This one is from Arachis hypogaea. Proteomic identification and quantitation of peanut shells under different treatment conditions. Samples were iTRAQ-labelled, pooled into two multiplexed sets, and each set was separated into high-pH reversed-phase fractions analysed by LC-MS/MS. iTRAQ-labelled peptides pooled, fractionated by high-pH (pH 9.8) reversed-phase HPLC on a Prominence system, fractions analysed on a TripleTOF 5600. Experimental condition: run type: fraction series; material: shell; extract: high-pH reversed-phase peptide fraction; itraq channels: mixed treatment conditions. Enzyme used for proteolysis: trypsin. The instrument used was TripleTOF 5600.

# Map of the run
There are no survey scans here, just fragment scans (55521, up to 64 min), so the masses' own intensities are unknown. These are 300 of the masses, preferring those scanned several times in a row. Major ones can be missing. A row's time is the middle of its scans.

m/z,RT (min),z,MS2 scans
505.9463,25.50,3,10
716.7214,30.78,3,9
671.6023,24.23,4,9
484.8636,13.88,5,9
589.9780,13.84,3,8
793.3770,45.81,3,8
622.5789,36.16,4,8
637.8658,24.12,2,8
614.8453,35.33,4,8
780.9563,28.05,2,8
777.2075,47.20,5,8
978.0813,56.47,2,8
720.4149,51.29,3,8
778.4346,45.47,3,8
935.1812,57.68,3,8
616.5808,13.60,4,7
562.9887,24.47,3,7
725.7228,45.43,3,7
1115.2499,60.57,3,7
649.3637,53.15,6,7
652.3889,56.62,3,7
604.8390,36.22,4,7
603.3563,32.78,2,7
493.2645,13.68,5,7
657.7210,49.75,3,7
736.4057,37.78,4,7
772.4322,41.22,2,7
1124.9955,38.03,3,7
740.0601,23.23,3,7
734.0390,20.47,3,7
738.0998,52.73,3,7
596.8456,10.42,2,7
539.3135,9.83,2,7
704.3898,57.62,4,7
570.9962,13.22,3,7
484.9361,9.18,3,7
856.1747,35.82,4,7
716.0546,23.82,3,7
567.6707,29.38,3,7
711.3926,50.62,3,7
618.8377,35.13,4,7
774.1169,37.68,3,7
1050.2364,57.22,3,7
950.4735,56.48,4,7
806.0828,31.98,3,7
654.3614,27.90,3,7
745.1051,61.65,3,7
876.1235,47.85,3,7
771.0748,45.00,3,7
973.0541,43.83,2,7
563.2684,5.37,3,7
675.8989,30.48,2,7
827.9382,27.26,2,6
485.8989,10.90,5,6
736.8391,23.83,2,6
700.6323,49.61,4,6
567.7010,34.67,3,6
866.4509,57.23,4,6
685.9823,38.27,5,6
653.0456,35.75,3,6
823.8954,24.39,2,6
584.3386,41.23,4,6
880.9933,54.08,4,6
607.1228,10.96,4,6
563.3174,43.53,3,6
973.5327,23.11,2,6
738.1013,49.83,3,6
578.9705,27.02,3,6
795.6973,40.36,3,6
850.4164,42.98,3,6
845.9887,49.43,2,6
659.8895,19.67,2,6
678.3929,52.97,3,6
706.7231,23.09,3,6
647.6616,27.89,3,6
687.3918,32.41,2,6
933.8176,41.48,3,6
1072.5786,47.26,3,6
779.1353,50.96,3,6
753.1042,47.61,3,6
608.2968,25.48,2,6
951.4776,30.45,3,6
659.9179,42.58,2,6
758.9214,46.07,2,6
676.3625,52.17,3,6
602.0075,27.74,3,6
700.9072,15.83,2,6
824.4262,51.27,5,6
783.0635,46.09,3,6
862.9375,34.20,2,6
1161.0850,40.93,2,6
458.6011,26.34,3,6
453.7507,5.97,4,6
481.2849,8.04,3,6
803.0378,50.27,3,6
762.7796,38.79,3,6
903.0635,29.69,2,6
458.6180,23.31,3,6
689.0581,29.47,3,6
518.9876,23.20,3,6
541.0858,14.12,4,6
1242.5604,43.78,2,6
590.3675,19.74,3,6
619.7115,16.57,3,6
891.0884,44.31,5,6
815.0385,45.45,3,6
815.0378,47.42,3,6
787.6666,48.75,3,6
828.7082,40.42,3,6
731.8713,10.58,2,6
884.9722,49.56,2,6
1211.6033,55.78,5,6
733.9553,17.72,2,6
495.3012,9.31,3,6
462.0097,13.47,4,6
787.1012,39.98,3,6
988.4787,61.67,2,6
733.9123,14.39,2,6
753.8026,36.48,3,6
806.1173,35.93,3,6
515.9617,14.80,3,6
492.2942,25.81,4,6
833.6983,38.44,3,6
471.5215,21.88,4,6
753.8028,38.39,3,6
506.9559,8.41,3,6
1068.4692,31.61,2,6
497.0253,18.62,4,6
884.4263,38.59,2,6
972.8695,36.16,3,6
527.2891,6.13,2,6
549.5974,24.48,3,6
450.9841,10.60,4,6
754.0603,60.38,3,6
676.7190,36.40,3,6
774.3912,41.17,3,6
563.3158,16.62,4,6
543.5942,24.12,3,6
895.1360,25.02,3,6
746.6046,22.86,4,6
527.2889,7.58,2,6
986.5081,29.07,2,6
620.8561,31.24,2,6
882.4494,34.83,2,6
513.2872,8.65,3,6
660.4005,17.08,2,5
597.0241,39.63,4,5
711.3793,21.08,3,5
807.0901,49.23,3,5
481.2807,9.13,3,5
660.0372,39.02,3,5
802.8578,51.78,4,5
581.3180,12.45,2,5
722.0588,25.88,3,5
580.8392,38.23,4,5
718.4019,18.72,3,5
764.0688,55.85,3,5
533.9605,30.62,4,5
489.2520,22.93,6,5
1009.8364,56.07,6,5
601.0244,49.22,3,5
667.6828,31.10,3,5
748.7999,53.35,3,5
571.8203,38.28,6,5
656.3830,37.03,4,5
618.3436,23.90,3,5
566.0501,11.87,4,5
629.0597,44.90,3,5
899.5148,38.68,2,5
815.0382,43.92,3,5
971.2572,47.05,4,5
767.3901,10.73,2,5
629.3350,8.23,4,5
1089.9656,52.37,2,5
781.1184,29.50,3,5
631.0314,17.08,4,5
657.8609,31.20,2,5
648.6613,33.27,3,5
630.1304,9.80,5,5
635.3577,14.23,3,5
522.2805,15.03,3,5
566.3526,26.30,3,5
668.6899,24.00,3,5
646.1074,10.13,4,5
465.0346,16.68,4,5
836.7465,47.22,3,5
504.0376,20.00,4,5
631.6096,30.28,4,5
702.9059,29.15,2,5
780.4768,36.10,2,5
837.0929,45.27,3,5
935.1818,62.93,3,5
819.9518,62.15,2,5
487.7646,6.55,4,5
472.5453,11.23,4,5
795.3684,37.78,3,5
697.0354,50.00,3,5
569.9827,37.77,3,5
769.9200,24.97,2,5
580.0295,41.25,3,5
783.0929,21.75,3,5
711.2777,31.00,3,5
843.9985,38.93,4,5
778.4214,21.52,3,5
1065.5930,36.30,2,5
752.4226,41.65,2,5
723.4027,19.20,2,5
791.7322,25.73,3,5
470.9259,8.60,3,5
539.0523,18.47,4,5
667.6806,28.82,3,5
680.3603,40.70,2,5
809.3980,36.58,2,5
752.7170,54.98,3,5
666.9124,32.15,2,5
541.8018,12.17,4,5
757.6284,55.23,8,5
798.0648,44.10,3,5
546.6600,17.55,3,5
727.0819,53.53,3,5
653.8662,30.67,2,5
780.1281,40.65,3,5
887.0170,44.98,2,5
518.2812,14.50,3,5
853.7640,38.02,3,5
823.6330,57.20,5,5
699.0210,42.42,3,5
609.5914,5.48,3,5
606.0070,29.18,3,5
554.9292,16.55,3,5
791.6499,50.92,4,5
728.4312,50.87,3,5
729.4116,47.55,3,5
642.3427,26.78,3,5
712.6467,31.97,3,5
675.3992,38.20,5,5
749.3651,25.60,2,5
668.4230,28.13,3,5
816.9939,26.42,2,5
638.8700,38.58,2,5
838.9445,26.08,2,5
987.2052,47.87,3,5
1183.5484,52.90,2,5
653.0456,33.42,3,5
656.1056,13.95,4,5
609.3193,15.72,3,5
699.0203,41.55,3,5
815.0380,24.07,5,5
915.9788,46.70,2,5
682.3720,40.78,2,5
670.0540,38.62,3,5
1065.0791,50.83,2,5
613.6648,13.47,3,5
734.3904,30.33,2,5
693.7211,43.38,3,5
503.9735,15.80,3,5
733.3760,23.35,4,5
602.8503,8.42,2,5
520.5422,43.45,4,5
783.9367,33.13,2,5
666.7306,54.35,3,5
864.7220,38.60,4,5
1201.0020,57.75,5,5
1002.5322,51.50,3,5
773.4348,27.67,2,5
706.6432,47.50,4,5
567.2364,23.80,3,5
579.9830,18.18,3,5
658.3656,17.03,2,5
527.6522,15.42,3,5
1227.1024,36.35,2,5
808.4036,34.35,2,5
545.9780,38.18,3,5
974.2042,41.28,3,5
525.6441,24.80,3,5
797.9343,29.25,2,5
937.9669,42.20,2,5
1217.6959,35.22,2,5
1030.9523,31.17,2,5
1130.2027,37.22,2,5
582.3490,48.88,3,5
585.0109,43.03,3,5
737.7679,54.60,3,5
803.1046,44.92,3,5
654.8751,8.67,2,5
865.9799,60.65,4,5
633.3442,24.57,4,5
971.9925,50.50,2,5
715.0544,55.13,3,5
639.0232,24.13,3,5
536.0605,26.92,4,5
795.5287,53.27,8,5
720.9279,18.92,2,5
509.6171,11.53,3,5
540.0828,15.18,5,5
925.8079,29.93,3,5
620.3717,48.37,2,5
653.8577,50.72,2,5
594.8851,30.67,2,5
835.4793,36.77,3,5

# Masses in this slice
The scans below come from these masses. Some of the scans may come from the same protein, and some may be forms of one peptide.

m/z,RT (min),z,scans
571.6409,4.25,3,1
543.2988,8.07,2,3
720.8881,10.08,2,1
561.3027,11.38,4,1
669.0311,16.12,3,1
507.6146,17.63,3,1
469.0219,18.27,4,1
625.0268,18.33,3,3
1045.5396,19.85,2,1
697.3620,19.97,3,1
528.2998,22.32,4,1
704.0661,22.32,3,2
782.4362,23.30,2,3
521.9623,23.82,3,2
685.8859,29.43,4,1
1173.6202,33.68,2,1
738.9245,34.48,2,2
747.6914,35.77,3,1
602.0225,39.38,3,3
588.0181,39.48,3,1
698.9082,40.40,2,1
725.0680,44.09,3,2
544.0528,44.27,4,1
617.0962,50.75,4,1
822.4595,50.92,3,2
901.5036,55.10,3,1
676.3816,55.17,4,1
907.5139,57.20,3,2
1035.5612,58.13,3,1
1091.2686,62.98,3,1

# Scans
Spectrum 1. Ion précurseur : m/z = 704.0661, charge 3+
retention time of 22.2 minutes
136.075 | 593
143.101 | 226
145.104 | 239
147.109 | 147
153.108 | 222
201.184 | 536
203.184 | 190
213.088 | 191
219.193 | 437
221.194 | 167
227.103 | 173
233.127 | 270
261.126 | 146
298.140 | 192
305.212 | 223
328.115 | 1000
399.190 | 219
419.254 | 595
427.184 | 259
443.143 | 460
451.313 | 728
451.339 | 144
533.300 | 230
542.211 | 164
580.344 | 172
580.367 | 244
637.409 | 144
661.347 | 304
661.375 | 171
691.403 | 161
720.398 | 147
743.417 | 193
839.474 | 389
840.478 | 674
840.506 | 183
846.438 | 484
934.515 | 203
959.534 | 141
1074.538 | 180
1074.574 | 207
Match: [iTRAQ8plex]-DAQTITPEALESVK[iTRAQ8plex]
Confidence: low
Protein: RRM domain-containing protein (Ahy_A01g003002, A0A445ES16), if the peptide is right
Annotated peaks: 451.313 -> y1 | 305.212 -> cleaved tag | 934.515 -> b6 | 637.409 -> y3

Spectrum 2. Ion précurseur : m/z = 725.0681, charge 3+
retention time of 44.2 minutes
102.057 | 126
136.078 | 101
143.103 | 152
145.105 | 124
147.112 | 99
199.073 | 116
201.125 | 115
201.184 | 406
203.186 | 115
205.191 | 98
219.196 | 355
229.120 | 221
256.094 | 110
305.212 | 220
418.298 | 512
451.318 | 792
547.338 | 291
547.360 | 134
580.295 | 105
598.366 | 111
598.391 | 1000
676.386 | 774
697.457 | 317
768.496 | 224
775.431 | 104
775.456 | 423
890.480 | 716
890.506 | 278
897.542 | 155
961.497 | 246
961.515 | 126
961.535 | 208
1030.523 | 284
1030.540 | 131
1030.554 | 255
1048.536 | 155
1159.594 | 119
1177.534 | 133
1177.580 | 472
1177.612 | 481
Match: [iTRAQ8plex]-LEEVDASEVEAVFK[iTRAQ8plex]
Confidence: high
Protein: 3-hydroxyisobutyryl-CoA hydrolase (Ahy_A03g014327, A0A445DXE5)
Annotated peaks: 598.391 -> y2 | 451.318 -> y1 | 676.386 -> b3 | 890.480 -> b5 | 418.298 -> b1 | 1177.580 -> b8 | 775.456 -> b4 | 697.457 -> y3 | 547.338 -> b2 | 768.496 -> y4 | 229.120 -> int. EV | 305.212 -> cleaved tag | 897.542 -> y5 | 1048.536 -> b7 | 1030.540 -> b7-H2O | 102.057 -> immonium E | 961.515 -> b6 | 1159.594 -> b8-H2O | 201.125 -> int. EV-CO

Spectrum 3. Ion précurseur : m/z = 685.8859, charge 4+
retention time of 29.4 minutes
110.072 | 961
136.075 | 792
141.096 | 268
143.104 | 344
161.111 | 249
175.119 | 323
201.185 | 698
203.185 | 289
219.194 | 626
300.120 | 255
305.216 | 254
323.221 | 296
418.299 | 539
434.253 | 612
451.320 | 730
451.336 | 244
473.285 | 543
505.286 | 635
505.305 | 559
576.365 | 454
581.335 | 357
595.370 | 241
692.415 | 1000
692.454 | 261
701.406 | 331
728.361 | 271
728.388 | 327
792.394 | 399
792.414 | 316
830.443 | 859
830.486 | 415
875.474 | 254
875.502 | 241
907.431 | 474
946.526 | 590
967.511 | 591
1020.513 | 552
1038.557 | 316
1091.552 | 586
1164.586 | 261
Match: [iTRAQ8plex]-ISAPSDAIYVGLGTHYVPSGK[iTRAQ8plex]
Confidence: fairly high
Protein: 3-hydroxyisobutyryl-CoA hydrolase (Ahy_A03g014327, A0A445DXE5)
Annotated peaks: 692.415 -> y4 | 110.072 -> immonium H | 136.075 -> immonium Y | 451.320 -> y1 | 946.526 -> b7 | 418.299 -> b1 | 576.365 -> b3 | 701.406 -> y11-H2O²⁺ | 300.120 -> int. PSD | 875.474 -> b6 | 595.370 -> y3

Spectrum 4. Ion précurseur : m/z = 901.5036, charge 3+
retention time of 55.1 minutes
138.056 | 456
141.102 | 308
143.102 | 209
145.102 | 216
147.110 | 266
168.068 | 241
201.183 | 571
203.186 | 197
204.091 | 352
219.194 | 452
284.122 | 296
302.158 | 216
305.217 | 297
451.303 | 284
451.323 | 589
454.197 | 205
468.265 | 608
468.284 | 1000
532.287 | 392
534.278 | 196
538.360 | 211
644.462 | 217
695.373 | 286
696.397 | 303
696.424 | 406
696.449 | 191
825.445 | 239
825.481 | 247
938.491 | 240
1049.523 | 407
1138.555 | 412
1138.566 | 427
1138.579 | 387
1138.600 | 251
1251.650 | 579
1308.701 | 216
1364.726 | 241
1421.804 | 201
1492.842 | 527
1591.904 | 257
Match: [iTRAQ8plex]-YPNTGTEALLMGILVEGTSK[iTRAQ8plex]
Confidence: fairly high
Protein: Clp R domain-containing protein (Ahy_B05g074158, A0A444YY37)
Annotated peaks: 468.284 -> b1 | 451.323 -> y1 | 1251.650 -> b9 | 1138.566 -> b8 | 1049.523 -> b7-H2O | 696.424 -> y4 | 1364.726 -> b10 | 938.491 -> b6 | 538.360 -> y2

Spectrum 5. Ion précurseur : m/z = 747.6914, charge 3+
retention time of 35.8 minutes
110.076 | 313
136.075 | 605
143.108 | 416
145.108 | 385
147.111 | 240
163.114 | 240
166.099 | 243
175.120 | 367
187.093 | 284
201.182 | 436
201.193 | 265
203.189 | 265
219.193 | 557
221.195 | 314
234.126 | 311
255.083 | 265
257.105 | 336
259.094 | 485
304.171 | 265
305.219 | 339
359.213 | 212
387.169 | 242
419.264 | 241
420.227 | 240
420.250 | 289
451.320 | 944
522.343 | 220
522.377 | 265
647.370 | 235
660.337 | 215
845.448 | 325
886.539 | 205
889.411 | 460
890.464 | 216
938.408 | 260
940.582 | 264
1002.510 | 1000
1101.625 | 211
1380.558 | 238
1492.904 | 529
Match: none found

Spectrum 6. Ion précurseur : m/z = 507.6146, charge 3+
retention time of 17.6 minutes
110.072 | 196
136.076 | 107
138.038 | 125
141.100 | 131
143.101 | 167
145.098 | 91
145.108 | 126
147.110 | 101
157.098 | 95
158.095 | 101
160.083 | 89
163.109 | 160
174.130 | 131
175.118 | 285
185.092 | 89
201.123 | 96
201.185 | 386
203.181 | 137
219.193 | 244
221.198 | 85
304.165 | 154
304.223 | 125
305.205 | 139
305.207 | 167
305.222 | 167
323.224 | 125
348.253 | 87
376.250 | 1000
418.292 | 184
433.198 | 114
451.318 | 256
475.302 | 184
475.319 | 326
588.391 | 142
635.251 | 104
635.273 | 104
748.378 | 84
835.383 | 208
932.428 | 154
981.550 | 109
Match: [iTRAQ8plex]-AVLPSLSDEER isolated at M+1
Confidence: fairly high
Protein: NADH:ubiquinone reductase (non-electrogenic) (Ahy_A08g039735, A0A445BX45)
Annotated peaks: 376.250 -> b1 | 475.319 -> b2 | 175.118 -> y1 | 835.383 -> y7 | 304.165 -> y2 | 932.428 -> y8 | 588.391 -> b3 | 433.198 -> y3 | 635.273 -> y5 | 158.095 -> y1-NH3 | 348.253 -> a1

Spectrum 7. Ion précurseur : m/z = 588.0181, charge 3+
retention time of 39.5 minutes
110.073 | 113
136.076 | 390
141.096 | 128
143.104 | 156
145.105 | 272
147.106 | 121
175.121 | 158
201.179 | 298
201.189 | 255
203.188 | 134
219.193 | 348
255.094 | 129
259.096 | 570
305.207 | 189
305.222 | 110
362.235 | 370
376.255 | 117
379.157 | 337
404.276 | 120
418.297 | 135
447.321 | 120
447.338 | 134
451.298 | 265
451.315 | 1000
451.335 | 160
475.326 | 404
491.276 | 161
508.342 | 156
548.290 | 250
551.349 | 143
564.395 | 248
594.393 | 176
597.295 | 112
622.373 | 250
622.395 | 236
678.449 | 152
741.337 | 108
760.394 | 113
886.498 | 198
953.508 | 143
Match: [iTRAQ8plex]-GLFFN[Deamidated]SLNLK[iTRAQ8plex]
Confidence: fairly high
Protein: Uncharacterized protein (DS421_19g657510, A0A6B9VAE2)
Annotated peaks: 451.315 -> y1 | 475.326 -> b2 | 362.235 -> b1 | 564.395 -> y2 | 622.395 -> b3 | 594.393 -> a3 | 678.449 -> y3 | 953.508 -> b6-H2O | 447.321 -> a2

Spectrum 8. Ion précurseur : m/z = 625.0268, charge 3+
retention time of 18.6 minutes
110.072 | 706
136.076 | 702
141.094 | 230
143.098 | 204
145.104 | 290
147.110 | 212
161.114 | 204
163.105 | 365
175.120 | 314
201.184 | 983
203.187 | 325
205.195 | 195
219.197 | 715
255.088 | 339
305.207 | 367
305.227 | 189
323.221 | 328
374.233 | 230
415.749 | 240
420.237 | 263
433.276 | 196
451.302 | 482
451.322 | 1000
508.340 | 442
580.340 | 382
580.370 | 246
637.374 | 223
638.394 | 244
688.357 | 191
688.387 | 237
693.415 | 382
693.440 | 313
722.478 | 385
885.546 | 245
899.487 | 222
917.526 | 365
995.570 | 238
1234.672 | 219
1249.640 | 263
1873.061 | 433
Match: [iTRAQ8plex]-QFLHSAYTLGK[iTRAQ8plex]
Confidence: fairly high
Protein: Protein EXORDIUM-like (Ahy_A03g010579, A0A445DMT4)
Annotated peaks: 451.322 -> y1 | 110.072 -> immonium H | 136.076 -> immonium Y | 508.340 -> y2 | 722.478 -> y4 | 580.340 -> b2 | 917.526 -> b5 | 693.440 -> b3 | 885.546 -> y5 | 415.749 -> b4²⁺ | 1234.672 -> b8-H2O | 433.276 -> b1

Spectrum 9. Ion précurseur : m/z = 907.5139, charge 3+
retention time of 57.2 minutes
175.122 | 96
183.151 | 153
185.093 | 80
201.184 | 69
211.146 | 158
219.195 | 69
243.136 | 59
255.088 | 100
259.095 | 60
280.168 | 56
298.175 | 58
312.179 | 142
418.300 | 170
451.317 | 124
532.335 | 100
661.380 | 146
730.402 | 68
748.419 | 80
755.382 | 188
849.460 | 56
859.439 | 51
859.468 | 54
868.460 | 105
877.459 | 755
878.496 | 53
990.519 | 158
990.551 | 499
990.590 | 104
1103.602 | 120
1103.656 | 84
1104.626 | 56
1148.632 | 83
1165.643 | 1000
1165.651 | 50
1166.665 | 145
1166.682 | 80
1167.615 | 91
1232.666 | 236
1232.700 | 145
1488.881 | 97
Match: [iTRAQ8plex]-LNESEIIEPLIPSILSNLEHR
Confidence: high
Protein: Coatomer subunit beta (Ahy_B09g094594, A0A444XBN7)
Annotated peaks: 1165.643 -> y10 | 877.459 -> b5 | 990.551 -> b6 | 1232.666 -> b8 | 755.382 -> y6 | 418.300 -> b1 | 211.146 -> int. PL | 183.151 -> int. PL-CO | 661.380 -> b3 | 312.179 -> y2 | 868.460 -> y7 | 532.335 -> b2 | 1488.881 -> y13 | 175.122 -> y1 | 185.093 -> int. PS | 748.419 -> b4 | 730.402 -> b4-H2O | 243.136 -> int. EI | 298.175 -> int. IPS | 280.168 -> int. IPS-H2O | 849.460 -> a5 | 859.439 -> b5-H2O

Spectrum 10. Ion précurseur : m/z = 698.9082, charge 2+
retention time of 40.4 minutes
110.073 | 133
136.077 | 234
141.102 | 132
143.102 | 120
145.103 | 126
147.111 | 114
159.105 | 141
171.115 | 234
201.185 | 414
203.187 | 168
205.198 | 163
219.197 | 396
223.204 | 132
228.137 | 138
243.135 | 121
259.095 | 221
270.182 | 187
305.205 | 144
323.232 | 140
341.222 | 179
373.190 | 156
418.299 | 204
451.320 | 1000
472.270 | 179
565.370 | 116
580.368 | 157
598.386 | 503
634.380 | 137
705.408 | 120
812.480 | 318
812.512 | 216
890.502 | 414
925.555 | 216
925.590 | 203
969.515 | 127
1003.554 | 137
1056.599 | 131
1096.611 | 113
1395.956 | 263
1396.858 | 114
Match: IGVAMLDVFK[iTRAQ8plex]
Confidence: high
Protein: Succinate--CoA ligase [ADP-forming] subunit alpha, mitochondrial (Ahy_B05g074385, A0A444YYS4)
Annotated peaks: 451.320 -> y1 | 598.386 -> y2 | 812.480 -> y4 | 171.115 -> b2 | 925.555 -> y5 | 270.182 -> b3 | 341.222 -> b4 | 1056.599 -> y6

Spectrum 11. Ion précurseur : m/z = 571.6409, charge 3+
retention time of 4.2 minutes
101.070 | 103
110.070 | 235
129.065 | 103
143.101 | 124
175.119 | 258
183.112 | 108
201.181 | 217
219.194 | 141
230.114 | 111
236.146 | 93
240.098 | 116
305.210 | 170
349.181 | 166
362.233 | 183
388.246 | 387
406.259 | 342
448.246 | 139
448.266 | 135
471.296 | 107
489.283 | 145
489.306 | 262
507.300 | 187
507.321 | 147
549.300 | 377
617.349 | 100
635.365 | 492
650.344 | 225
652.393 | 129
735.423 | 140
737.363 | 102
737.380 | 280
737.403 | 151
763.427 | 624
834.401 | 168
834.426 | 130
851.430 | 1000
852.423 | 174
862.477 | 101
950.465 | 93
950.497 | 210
Match: [iTRAQ8plex]-TTQQVNSTTVSSR
Confidence: high
Protein: Coatomer subunit beta (Ahy_B09g094594, A0A444XBN7)
Annotated peaks: 851.430 -> y8 | 763.427 -> b4 | 635.365 -> b3 | 549.300 -> y5 | 406.259 -> b1 | 737.380 -> y7 | 489.306 -> b2-H2O | 175.119 -> y1 | 650.344 -> y6 | 950.497 -> y9 | 507.300 -> b2 | 305.210 -> cleaved tag | 834.401 -> y8-NH3 | 349.181 -> y3 | 735.423 -> a4 | 448.246 -> y4 | 230.114 -> int. TQ | 101.070 -> immonium Q | 862.477 -> b5 | 617.349 -> b3-H2O

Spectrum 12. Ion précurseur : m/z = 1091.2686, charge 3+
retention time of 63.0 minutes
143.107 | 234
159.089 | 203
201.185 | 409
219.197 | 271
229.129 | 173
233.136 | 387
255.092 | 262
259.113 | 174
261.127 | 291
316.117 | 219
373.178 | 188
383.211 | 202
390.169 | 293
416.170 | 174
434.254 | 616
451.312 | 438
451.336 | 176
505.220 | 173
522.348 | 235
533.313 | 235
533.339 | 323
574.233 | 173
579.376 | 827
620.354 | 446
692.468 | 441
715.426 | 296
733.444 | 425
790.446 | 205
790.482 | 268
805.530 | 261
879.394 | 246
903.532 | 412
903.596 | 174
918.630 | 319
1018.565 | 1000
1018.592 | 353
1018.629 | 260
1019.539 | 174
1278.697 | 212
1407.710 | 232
Match: [iTRAQ8plex]-EVSIGIDPYEVFQDAEWALLIGAK[iTRAQ8plex]
Confidence: high
Protein: Malate dehydrogenase [NADP], chloroplastic (Ahy_B09g098555, A0A444XRL1)
Annotated peaks: 1018.565 -> b7 | 579.376 -> y3 | 434.254 -> b1 | 620.354 -> b3 | 692.468 -> y4 | 451.312 -> y1 | 733.444 -> b4 | 903.532 -> b6 | 918.630 -> y6 | 715.426 -> b4-H2O | 805.530 -> y5 | 533.313 -> b2 | 522.348 -> y2 | 1407.710 -> b10 | 1278.697 -> b9 | 790.446 -> b5 | 159.089 -> immonium W

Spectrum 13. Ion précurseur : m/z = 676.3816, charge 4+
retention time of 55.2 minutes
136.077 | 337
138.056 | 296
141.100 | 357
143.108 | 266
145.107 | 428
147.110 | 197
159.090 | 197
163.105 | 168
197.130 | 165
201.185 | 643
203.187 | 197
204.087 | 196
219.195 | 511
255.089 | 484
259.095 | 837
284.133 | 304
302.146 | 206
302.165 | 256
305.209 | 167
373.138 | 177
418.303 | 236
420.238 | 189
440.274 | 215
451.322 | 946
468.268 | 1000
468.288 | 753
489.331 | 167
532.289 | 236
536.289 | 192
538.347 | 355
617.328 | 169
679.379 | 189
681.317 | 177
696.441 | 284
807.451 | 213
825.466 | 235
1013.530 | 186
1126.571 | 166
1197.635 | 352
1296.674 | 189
Match: [iTRAQ8plex]-YPNTGTEALLMGILVEGTSK[iTRAQ8plex]
Confidence: fairly high
Protein: Clp R domain-containing protein (Ahy_B05g074158, A0A444YY37)
Annotated peaks: 468.268 -> b1 | 451.322 -> y1 | 538.347 -> y2 | 136.077 -> immonium Y | 825.466 -> y5 | 440.274 -> a1 | 807.451 -> y5-H2O | 679.379 -> b3

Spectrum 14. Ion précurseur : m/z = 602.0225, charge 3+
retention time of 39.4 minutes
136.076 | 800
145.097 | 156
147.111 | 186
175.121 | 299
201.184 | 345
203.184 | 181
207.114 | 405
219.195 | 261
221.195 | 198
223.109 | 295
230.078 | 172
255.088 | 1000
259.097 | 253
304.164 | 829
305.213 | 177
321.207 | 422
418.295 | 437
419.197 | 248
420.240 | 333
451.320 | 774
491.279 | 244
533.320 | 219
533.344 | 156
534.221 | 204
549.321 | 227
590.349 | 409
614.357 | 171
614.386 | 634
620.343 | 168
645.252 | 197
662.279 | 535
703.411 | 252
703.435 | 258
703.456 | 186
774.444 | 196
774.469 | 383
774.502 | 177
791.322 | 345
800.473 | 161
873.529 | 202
Match: [iTRAQ8plex]-N[Deamidated]AVLAVMSVYK[iTRAQ8plex]
Confidence: high
Protein: Coatomer subunit beta (Ahy_B09g094594, A0A444XBN7)
Annotated peaks: 136.076 -> immonium Y | 451.320 -> y1 | 614.386 -> y2 | 590.349 -> b3 | 774.469 -> b5 | 420.240 -> b1 | 703.435 -> b4 | 491.279 -> b2 | 873.529 -> b6 | 305.213 -> cleaved tag | 800.473 -> y4

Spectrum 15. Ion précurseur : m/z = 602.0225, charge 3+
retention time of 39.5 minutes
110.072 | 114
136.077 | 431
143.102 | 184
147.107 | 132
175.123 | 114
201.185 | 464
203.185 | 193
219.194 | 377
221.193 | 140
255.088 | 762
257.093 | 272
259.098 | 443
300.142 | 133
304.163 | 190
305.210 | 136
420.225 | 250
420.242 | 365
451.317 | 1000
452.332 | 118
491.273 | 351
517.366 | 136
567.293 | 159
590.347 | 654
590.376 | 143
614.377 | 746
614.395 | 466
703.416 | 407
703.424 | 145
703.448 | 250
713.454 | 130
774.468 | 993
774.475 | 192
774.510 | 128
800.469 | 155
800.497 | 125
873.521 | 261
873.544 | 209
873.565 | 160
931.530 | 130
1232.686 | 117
The same precursor as scan 14 and at about the same time. Shared peaks include that scan's b2, b3, b4, b5, b6, y1, y2 and y4.
Match: [iTRAQ8plex]-N[Deamidated]AVLAVMSVYK[iTRAQ8plex]
Confidence: high
Protein: Coatomer subunit beta (Ahy_B09g094594, A0A444XBN7)
Annotated peaks: 451.317 -> y1 | 774.468 -> b5 | 614.377 -> y2 | 590.347 -> b3 | 136.077 -> immonium Y | 420.242 -> b1 | 491.273 -> b2 | 873.544 -> b6 | 800.469 -> y4 | 703.424 -> b4 | 713.454 -> y3 | 931.530 -> y5

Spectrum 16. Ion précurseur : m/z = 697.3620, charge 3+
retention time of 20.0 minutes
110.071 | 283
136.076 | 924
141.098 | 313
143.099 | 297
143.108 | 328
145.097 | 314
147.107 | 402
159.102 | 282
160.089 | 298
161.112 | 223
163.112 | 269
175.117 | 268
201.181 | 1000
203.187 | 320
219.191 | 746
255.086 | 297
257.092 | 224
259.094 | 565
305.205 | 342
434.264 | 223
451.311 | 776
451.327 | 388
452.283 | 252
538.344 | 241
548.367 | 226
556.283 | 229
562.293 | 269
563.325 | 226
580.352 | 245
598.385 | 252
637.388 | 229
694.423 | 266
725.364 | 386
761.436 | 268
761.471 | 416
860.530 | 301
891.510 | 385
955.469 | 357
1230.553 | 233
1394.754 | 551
Match: [iTRAQ8plex]-EAGYTEQM[Oxidation]VYK[iTRAQ8plex]F
Confidence: fairly high
Protein: NADH-cytochrome b5 reductase (Ahy_B10g100658, A0A444WXE2)
Annotated peaks: 136.076 -> immonium Y | 725.364 -> b4 | 955.469 -> b6 | 860.530 -> y4 | 761.436 -> y3 | 598.385 -> y2 | 1230.553 -> b8

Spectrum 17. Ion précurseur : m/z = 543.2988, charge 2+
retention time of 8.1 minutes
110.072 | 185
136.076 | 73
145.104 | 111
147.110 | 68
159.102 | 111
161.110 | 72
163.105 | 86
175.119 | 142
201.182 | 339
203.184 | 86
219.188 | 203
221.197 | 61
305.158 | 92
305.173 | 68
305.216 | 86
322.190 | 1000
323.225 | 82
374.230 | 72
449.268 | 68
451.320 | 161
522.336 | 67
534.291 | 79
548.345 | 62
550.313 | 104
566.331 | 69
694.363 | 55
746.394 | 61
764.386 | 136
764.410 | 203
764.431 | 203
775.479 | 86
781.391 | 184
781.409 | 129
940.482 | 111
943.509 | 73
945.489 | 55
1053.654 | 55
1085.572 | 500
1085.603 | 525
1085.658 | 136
Match: [iTRAQ8plex]-SGTVDFR
Confidence: high
Protein: Serine aminopeptidase S33 domain-containing protein (Ahy_B01g054973, A0A445AUM7)
Annotated peaks: 322.190 -> y2 | 764.410 -> b5 | 175.119 -> y1 | 550.313 -> b3 | 305.158 -> y2-NH3 | 534.291 -> parent-H2O²⁺ | 449.268 -> b2 | 746.394 -> b5-H2O | 694.363 -> y6

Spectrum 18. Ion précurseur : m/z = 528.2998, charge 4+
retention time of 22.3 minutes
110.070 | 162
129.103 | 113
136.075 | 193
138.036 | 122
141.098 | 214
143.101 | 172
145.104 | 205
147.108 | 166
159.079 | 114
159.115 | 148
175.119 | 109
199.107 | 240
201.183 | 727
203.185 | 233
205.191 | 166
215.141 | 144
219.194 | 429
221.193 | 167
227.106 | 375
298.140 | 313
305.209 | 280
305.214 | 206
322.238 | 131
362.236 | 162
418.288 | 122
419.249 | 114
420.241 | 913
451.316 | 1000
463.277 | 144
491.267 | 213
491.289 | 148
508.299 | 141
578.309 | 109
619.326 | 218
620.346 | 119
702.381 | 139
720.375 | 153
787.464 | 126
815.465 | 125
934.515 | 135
Match: [iTRAQ8plex]-DAQTITPEALESVK[iTRAQ8plex]
Confidence: fairly high
Protein: RRM domain-containing protein (Ahy_A01g003002, A0A445ES16)
Annotated peaks: 451.316 -> y1 | 420.241 -> b1 | 298.140 -> int. PEA | 305.209 -> cleaved tag | 619.326 -> b3 | 491.267 -> b2 | 720.375 -> b4 | 463.277 -> a2 | 702.381 -> b4-H2O | 934.515 -> b6 | 815.465 -> b5-H2O

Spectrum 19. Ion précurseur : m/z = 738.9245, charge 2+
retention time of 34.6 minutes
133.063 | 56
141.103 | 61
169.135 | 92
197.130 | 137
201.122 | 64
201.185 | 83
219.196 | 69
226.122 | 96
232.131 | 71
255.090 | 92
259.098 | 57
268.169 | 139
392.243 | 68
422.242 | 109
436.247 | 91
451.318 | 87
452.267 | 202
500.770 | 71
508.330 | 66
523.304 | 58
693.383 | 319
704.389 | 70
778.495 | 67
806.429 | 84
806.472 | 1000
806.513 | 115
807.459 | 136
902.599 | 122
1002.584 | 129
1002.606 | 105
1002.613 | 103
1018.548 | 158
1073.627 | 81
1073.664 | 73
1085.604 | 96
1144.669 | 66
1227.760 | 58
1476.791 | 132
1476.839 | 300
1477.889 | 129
Match: [iTRAQ8plex]-MSLGLPVAATVN
Confidence: high
Protein: 60S ribosomal protein L23 (Ahy_B02g058791, A0A445AFG1)
Annotated peaks: 806.472 -> b5 | 693.383 -> b4 | 1476.839 -> parent | 1002.606 -> b7 | 436.247 -> b1 | 1073.627 -> b8 | 232.131 -> y2 | 1144.669 -> b9 | 133.063 -> y1

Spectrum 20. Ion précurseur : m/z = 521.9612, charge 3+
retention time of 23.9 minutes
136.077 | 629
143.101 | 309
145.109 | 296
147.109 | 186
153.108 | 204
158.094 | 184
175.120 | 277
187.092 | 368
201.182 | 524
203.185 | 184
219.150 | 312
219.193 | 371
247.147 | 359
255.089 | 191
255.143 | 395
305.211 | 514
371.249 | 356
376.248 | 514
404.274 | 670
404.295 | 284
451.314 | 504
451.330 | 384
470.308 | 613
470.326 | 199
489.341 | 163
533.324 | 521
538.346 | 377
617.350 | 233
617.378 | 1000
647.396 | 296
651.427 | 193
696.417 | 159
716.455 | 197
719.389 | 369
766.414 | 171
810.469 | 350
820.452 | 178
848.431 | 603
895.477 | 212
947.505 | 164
Match: [iTRAQ8plex]-VEEGEVFVVPR
Confidence: high
Protein: Cupin type-1 domain-containing protein (Ahy_B05g079403, A0A444Z9S0)
Annotated peaks: 617.378 -> y5 | 470.308 -> y4 | 848.431 -> b5 | 533.324 -> b2 | 305.211 -> cleaved tag | 255.143 -> y2-NH3 | 719.389 -> b4 | 175.120 -> y1 | 158.094 -> y1-NH3 | 947.505 -> b6

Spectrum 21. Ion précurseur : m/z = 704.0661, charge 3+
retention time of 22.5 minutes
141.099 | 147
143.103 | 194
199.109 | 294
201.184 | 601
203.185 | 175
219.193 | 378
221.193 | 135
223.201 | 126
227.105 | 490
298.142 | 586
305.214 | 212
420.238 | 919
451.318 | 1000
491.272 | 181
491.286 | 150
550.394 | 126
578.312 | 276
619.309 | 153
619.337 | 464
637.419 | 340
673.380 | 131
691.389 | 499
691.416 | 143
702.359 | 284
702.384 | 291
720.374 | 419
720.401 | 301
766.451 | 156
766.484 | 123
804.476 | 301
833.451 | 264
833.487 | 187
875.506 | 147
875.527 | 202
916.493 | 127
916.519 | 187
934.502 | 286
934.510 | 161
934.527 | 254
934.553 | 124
The same neutral mass as scan 18, in a different charge state and at about the same time. The peaks in common include that scan's b1, b2, b3, b4, b6 and y1.
Match: [iTRAQ8plex]-DAQTITPEALESVK[iTRAQ8plex]
Confidence: high
Protein: RRM domain-containing protein (Ahy_A01g003002, A0A445ES16)
Annotated peaks: 451.318 -> y1 | 420.238 -> b1 | 619.337 -> b3 | 720.374 -> b4 | 637.419 -> y3 | 702.384 -> b4-H2O | 833.451 -> b5 | 491.272 -> b2 | 934.510 -> b6 | 766.451 -> y4 | 916.493 -> b6-H2O | 550.394 -> y2

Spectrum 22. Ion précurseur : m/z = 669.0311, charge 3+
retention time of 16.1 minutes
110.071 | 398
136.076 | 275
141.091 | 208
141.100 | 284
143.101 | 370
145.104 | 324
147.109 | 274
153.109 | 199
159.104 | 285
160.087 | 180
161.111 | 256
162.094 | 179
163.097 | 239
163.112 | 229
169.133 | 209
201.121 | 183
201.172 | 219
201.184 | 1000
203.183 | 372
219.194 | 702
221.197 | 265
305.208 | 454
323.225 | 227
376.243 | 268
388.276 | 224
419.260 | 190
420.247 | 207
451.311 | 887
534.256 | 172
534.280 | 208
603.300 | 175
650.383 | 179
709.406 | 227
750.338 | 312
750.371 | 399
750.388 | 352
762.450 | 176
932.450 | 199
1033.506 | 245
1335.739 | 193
Match: [iTRAQ8plex]-NDSELSTLSGVM[Oxidation]K[iTRAQ8plex]
Confidence: fairly high
Protein: 3-hydroxyisobutyryl-CoA hydrolase (Ahy_A03g014327, A0A445DXE5)
Annotated peaks: 451.311 -> y1 | 750.371 -> b4 | 1033.506 -> b7-H2O | 534.280 -> b2 | 932.450 -> b6-H2O | 419.260 -> b1 | 603.300 -> b3-H2O

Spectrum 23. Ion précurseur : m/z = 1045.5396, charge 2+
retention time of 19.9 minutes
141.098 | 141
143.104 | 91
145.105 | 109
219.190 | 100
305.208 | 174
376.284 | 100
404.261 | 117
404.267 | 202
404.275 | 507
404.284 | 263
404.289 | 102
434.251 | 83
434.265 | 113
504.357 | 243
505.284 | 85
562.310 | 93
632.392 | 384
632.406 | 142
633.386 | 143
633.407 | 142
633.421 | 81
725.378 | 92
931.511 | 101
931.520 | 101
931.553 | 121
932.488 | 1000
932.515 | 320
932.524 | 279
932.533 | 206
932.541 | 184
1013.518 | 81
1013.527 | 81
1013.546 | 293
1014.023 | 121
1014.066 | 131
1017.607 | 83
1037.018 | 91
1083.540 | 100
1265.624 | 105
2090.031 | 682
Match: [iTRAQ8plex]-EAGYTEQM[Oxidation]VYK[iTRAQ8plex]F
Confidence: fairly high
Protein: NADH-cytochrome b5 reductase (Ahy_B10g100658, A0A444WXE2)
Annotated peaks: 305.208 -> cleaved tag | 1014.023 -> parent-CH4SO²⁺ 13C | 1265.624 -> b9-CH4SO | 1083.540 -> b7 | 562.310 -> b3 | 725.378 -> b4 | 1037.018 -> parent-NH3²⁺ | 505.284 -> b2 | 434.251 -> b1 | 1013.527 -> parent-CH4SO²⁺

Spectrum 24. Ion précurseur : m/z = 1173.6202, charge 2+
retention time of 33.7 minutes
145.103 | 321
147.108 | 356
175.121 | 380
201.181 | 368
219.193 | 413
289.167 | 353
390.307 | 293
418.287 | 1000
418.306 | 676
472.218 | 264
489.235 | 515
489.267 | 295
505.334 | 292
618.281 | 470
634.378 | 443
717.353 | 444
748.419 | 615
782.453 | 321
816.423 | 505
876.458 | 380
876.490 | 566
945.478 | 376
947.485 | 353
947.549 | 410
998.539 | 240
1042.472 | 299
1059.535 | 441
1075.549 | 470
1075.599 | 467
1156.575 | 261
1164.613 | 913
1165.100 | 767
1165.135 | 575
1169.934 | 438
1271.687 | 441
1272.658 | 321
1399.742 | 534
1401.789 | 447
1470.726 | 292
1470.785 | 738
Match: [iTRAQ8plex]-LSENQAQVLNEVVEAENR
Confidence: high
Protein: WPP domain-interacting protein (Ahy_A05g021714, A0A445CY75)
Annotated peaks: 1164.613 -> parent-H2O²⁺ | 1165.100 -> parent-NH3²⁺ | 418.306 -> b1 | 748.419 -> b4 | 1399.742 -> y12 | 489.235 -> y4 | 816.423 -> y7 | 618.281 -> y5 | 1075.549 -> b7 | 1401.789 -> b10 | 717.353 -> y6 | 634.378 -> b3 | 1271.687 -> y11 | 175.121 -> y1 | 876.458 -> b5 | 945.478 -> y8 | 289.167 -> y2 | 1042.472 -> y9-NH3 | 390.307 -> a1 | 505.334 -> b2 | 1470.726 -> y13 | 472.218 -> y4-NH3

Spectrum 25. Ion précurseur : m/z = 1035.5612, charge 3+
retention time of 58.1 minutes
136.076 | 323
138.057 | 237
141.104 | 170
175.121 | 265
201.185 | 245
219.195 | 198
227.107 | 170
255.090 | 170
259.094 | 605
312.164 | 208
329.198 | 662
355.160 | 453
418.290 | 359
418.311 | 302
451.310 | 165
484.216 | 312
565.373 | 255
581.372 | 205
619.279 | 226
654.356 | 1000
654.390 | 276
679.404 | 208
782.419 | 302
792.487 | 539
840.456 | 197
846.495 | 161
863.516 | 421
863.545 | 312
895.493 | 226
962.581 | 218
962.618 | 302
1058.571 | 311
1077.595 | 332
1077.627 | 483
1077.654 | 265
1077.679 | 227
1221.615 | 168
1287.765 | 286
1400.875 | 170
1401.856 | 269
Match: [iTRAQ8plex]-LFNLAVDPLLPEQEYYLQPVEPGR
Confidence: high
Protein: Nuclear pore complex protein NUP88 (Ahy_A10g049741, A0A445B7U1)
Annotated peaks: 654.356 -> y6 | 329.198 -> y3 | 792.487 -> b4 | 1077.627 -> b7 | 355.160 -> int. PEQ | 863.516 -> b5 | 418.290 -> b1 | 136.076 -> immonium Y | 1058.571 -> y9 | 782.419 -> y7 | 1287.765 -> b9 | 175.121 -> y1 | 565.373 -> b2 | 895.493 -> y8 | 962.581 -> b6 | 679.404 -> b3 | 312.164 -> y3-NH3 | 1221.615 -> y10 | 846.495 -> b5-NH3

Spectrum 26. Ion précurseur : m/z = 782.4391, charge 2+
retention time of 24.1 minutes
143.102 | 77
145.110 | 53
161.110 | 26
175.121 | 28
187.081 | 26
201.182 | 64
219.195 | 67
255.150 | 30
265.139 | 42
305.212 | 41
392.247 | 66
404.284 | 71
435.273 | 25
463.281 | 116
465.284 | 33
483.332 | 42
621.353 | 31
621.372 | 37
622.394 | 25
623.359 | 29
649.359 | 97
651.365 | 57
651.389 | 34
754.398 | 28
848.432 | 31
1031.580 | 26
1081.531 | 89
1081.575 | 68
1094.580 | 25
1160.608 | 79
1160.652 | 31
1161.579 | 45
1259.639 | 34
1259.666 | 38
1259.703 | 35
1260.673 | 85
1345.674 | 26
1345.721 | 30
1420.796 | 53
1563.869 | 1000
Match: [iTRAQ8plex]-VEEGEVFVVPR
Confidence: fairly high
Protein: Cupin type-1 domain-containing protein (Ahy_B05g079403, A0A444Z9S0)
Annotated peaks: 1160.608 -> y10 | 404.284 -> b1 | 848.432 -> b5 | 255.150 -> y2-NH3 | 175.121 -> y1 | 1094.580 -> b7

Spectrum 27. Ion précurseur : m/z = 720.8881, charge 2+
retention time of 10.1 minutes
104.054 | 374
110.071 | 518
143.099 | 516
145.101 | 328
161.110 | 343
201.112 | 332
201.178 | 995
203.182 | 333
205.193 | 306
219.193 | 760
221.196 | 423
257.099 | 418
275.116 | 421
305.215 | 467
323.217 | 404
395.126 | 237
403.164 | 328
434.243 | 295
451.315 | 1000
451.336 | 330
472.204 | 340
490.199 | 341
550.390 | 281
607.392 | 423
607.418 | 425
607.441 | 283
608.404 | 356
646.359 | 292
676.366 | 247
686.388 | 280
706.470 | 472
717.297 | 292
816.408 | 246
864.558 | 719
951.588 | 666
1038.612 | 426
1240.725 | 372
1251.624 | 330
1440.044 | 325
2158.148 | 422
Match: [Acetyl]-TMQSSGTVGVK[iTRAQ8plex]
Confidence: high
Protein: Elongator complex protein 2 (Ahy_A04g019143, A0A445DFD3)
Annotated peaks: 451.315 -> y1 | 864.558 -> y6 | 951.588 -> y7 | 706.470 -> y4 | 305.215 -> cleaved tag | 1038.612 -> y8 | 607.418 -> y3 | 257.099 -> b2-H2O | 104.054 -> immonium M | 490.199 -> b4 | 403.164 -> b3 | 717.297 -> b7-H2O | 550.390 -> y2

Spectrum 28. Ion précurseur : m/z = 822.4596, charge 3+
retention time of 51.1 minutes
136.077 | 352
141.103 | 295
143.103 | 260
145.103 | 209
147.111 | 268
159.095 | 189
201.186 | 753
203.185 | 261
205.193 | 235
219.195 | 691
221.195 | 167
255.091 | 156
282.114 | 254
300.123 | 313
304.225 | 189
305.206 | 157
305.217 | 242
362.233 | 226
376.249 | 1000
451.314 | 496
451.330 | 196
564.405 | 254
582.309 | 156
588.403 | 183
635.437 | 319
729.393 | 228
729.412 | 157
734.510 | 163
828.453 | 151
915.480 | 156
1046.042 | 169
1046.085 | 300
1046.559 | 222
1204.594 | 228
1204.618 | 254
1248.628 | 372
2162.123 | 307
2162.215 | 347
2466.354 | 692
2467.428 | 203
Match: [iTRAQ8plex]-GYGFVSFADPSDLAVALK[iTRAQ8plex]
Confidence: high
Protein: RRM domain-containing protein (Ahy_A01g003002, A0A445ES16)
Annotated peaks: 451.314 -> y1 | 1248.628 -> b9 | 136.077 -> immonium Y | 635.437 -> y3 | 564.405 -> y2 | 729.393 -> b4 | 362.233 -> b1 | 734.510 -> y4 | 582.309 -> b3 | 915.480 -> b6 | 828.453 -> b5

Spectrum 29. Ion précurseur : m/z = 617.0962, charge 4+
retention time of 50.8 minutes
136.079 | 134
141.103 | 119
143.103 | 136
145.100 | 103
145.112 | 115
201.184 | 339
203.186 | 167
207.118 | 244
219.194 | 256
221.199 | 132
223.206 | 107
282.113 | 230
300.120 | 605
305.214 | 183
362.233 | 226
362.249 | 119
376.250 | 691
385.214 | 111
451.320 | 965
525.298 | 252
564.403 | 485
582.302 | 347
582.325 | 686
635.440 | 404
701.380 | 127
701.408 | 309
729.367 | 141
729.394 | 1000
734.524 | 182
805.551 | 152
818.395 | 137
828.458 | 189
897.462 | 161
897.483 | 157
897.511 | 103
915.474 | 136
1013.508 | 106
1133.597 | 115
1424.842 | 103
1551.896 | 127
Same neutral mass as scan 28, in a different charge state and at about the same time. The peaks in common include scan 28's b1, b4, b5, y1, y2 and y3.
Match: [iTRAQ8plex]-GYGFVSFADPSDLAVALK[iTRAQ8plex]
Confidence: high
Protein: RRM domain-containing protein (Ahy_A01g003002, A0A445ES16)
Annotated peaks: 729.394 -> b4 | 451.320 -> y1 | 582.325 -> b3 | 300.120 -> int. DPS | 564.403 -> y2 | 635.440 -> y3 | 525.298 -> b2 | 362.233 -> b1 | 828.458 -> b5 | 305.214 -> cleaved tag | 897.483 -> b6-H2O | 805.551 -> y5 | 1133.597 -> b8

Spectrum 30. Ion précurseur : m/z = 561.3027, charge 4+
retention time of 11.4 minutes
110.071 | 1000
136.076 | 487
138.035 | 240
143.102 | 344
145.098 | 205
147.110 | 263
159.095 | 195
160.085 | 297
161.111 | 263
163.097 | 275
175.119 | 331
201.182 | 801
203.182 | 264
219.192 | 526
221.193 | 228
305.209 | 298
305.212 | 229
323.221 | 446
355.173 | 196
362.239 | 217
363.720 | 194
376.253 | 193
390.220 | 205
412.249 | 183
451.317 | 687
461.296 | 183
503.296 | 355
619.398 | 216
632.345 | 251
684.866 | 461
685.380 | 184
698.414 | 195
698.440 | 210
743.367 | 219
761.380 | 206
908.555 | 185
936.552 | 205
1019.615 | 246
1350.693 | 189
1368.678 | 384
Match: [iTRAQ8plex]-RQHPLTESDIEELQSR
Confidence: high
Protein: HTH La-type RNA-binding domain-containing protein (Ahy_B06g081673, A0A444YLL4)
Annotated peaks: 110.071 -> immonium H | 684.866 -> b9²⁺ | 503.296 -> y4 | 175.119 -> y1 | 632.345 -> y5 | 1019.615 -> b6-H2O | 305.212 -> cleaved tag | 743.367 -> y6-H2O | 698.440 -> a3 | 761.380 -> y6 | 936.552 -> b5 | 363.720 -> b3²⁺ | 1350.693 -> b9-H2O | 412.249 -> b4²⁺

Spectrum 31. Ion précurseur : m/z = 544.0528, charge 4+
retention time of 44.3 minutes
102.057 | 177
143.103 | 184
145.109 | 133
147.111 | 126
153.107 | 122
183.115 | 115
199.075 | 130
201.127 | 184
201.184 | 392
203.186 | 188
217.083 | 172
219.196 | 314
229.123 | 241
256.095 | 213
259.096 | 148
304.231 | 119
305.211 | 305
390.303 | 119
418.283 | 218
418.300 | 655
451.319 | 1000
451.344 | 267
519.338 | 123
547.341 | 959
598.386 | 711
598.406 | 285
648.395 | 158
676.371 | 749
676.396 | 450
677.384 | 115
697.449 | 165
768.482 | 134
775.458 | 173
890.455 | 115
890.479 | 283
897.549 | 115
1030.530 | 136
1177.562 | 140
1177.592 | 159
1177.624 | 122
The same neutral mass as scan 2, at another charge and at about the same time. Shared peaks include scan 2's b4, b5, b8, y1, y2, y3, y4 and y5.
Match: [iTRAQ8plex]-LEEVDASEVEAVFK[iTRAQ8plex]
Confidence: high
Protein: 3-hydroxyisobutyryl-CoA hydrolase (Ahy_A03g014327, A0A445DXE5)
Annotated peaks: 451.319 -> y1 | 547.341 -> b2 | 676.371 -> b3 | 598.386 -> y2 | 418.300 -> b1 | 305.211 -> cleaved tag | 890.479 -> b5 | 775.458 -> b4 | 217.083 -> int. SE | 697.449 -> y3 | 1177.592 -> b8 | 648.395 -> a3 | 1030.530 -> b7-H2O | 768.482 -> y4 | 519.338 -> a2 | 390.303 -> a1 | 897.549 -> y5

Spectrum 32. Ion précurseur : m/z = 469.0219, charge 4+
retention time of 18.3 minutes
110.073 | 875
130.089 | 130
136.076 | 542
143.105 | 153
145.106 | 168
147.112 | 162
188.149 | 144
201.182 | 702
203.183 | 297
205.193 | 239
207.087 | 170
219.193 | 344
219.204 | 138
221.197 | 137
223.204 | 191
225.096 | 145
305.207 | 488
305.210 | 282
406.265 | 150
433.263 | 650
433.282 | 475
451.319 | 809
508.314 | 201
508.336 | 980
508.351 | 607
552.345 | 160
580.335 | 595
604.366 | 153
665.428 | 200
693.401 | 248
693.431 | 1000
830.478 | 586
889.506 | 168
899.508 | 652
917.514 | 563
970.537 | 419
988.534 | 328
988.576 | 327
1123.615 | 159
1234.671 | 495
Same neutral mass as scan 8, at another charge and at about the same time. The peaks in common include that scan's b2, b3, b5, y1 and y2.
Match: [iTRAQ8plex]-QFLHSAYTLGK[iTRAQ8plex]
Confidence: fairly high
Protein: Protein EXORDIUM-like (Ahy_A03g010579, A0A445DMT4)
Annotated peaks: 693.431 -> b3 | 508.336 -> y2 | 110.073 -> immonium H | 451.319 -> y1 | 899.508 -> b5-H2O | 433.263 -> b1 | 580.335 -> b2 | 830.478 -> b4 | 917.514 -> b5 | 136.076 -> immonium Y | 1234.671 -> b8-H2O | 970.537 -> b6-H2O | 988.534 -> b6 | 305.210 -> cleaved tag | 665.428 -> a3 | 207.087 -> int. HS-H2O | 552.345 -> a2 | 225.096 -> int. HS

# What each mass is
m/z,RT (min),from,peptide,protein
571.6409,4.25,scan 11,[iTRAQ8plex]-TTQQVNSTTVSSR,Coatomer subunit beta (A0A444XBN7)
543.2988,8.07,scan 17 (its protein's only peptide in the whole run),[iTRAQ8plex]-SGTVDFR,Serine aminopeptidase S33 domain-containing protein (A0A445AUM7) (rests on one peptide)
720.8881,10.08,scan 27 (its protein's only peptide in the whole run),[Acetyl]-TMQSSGTVGVK[iTRAQ8plex],Elongator complex protein 2 (A0A445DFD3) (rests on one peptide)
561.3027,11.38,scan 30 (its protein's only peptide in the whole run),[iTRAQ8plex]-RQHPLTESDIEELQSR,HTH La-type RNA-binding domain-containing protein (A0A444YLL4) (rests on one peptide)
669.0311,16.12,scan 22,[iTRAQ8plex]-NDSELSTLSGVM[Oxidation]K[iTRAQ8plex],3-hydroxyisobutyryl-CoA hydrolase (A0A445DXE5)
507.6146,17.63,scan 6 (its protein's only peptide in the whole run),[iTRAQ8plex]-AVLPSLSDEER isolated at M+1,NADH:ubiquinone reductase (non-electrogenic) (A0A445BX45) (rests on one peptide)
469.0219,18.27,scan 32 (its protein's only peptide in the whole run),[iTRAQ8plex]-QFLHSAYTLGK[iTRAQ8plex],Protein EXORDIUM-like (A0A445DMT4) (rests on one peptide)
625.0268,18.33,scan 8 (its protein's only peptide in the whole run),[iTRAQ8plex]-QFLHSAYTLGK[iTRAQ8plex],Protein EXORDIUM-like (A0A445DMT4) (rests on one peptide)
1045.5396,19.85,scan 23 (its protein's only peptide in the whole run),[iTRAQ8plex]-EAGYTEQM[Oxidation]VYK[iTRAQ8plex]F,NADH-cytochrome b5 reductase (A0A444WXE2) (rests on one peptide)
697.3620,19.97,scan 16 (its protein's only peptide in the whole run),[iTRAQ8plex]-EAGYTEQM[Oxidation]VYK[iTRAQ8plex]F,NADH-cytochrome b5 reductase (A0A444WXE2) (rests on one peptide)
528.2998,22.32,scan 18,[iTRAQ8plex]-DAQTITPEALESVK[iTRAQ8plex],RRM domain-containing protein (A0A445ES16)
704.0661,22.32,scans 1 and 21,[iTRAQ8plex]-DAQTITPEALESVK[iTRAQ8plex],RRM domain-containing protein (A0A445ES16)
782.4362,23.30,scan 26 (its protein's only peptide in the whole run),[iTRAQ8plex]-VEEGEVFVVPR,Cupin type-1 domain-containing protein (A0A444Z9S0) (rests on one peptide)
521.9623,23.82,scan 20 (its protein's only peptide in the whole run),[iTRAQ8plex]-VEEGEVFVVPR,Cupin type-1 domain-containing protein (A0A444Z9S0) (rests on one peptide)
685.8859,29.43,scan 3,[iTRAQ8plex]-ISAPSDAIYVGLGTHYVPSGK[iTRAQ8plex],3-hydroxyisobutyryl-CoA hydrolase (A0A445DXE5)
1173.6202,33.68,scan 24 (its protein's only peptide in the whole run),[iTRAQ8plex]-LSENQAQVLNEVVEAENR,WPP domain-interacting protein (A0A445CY75) (rests on one peptide)
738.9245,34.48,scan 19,[iTRAQ8plex]-MSLGLPVAATVN,60S ribosomal protein L23 (A0A445AFG1)
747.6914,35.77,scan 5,unknown,-
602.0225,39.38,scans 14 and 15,[iTRAQ8plex]-N[Deamidated]AVLAVMSVYK[iTRAQ8plex],Coatomer subunit beta (A0A444XBN7)
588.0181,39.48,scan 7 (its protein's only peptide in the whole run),[iTRAQ8plex]-GLFFN[Deamidated]SLNLK[iTRAQ8plex],Uncharacterized protein (A0A6B9VAE2) (rests on one peptide)
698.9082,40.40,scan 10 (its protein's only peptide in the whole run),IGVAMLDVFK[iTRAQ8plex],"Succinate--CoA ligase [ADP-forming] subunit alpha, mitochondrial (A0A444YYS4) (rests on one peptide)"
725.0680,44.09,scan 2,[iTRAQ8plex]-LEEVDASEVEAVFK[iTRAQ8plex],3-hydroxyisobutyryl-CoA hydrolase (A0A445DXE5)
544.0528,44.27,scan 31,[iTRAQ8plex]-LEEVDASEVEAVFK[iTRAQ8plex],3-hydroxyisobutyryl-CoA hydrolase (A0A445DXE5)
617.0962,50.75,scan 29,[iTRAQ8plex]-GYGFVSFADPSDLAVALK[iTRAQ8plex],RRM domain-containing protein (A0A445ES16)
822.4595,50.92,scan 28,[iTRAQ8plex]-GYGFVSFADPSDLAVALK[iTRAQ8plex],RRM domain-containing protein (A0A445ES16)
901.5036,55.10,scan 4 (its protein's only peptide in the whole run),[iTRAQ8plex]-YPNTGTEALLMGILVEGTSK[iTRAQ8plex],Clp R domain-containing protein (A0A444YY37) (rests on one peptide)
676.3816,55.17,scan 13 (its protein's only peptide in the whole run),[iTRAQ8plex]-YPNTGTEALLMGILVEGTSK[iTRAQ8plex],Clp R domain-containing protein (A0A444YY37) (rests on one peptide)
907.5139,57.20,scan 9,[iTRAQ8plex]-LNESEIIEPLIPSILSNLEHR,Coatomer subunit beta (A0A444XBN7)
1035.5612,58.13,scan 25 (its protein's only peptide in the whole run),[iTRAQ8plex]-LFNLAVDPLLPEQEYYLQPVEPGR,Nuclear pore complex protein NUP88 (A0A445B7U1) (rests on one peptide)
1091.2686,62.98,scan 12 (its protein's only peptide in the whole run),[iTRAQ8plex]-EVSIGIDPYEVFQDAEWALLIGAK[iTRAQ8plex],"Malate dehydrogenase [NADP], chloroplastic (A0A444XRL1) (rests on one peptide)"

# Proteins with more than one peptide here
- Scans 2, 3, 22 and 31: 3 peptides of 3-hydroxyisobutyryl-CoA hydrolase (Ahy_A03g014327, A0A445DXE5). These scans cover residues 252-272, 381-393 and 430-443 of its 454 residues.
- Scans 9, 11, 14 and 15: 3 peptides of Coatomer subunit beta (Ahy_B09g094594, A0A444XBN7). These scans cover residues 123-143, 150-160 and 499-511 of its 976 residues.
- Scans 18, 21, 28 and 29: 2 peptides of RRM domain-containing protein (Ahy_A01g003002, A0A445ES16). These scans cover residues 77-90 and 173-190 of its 240 residues. Scan 1 may belong here too.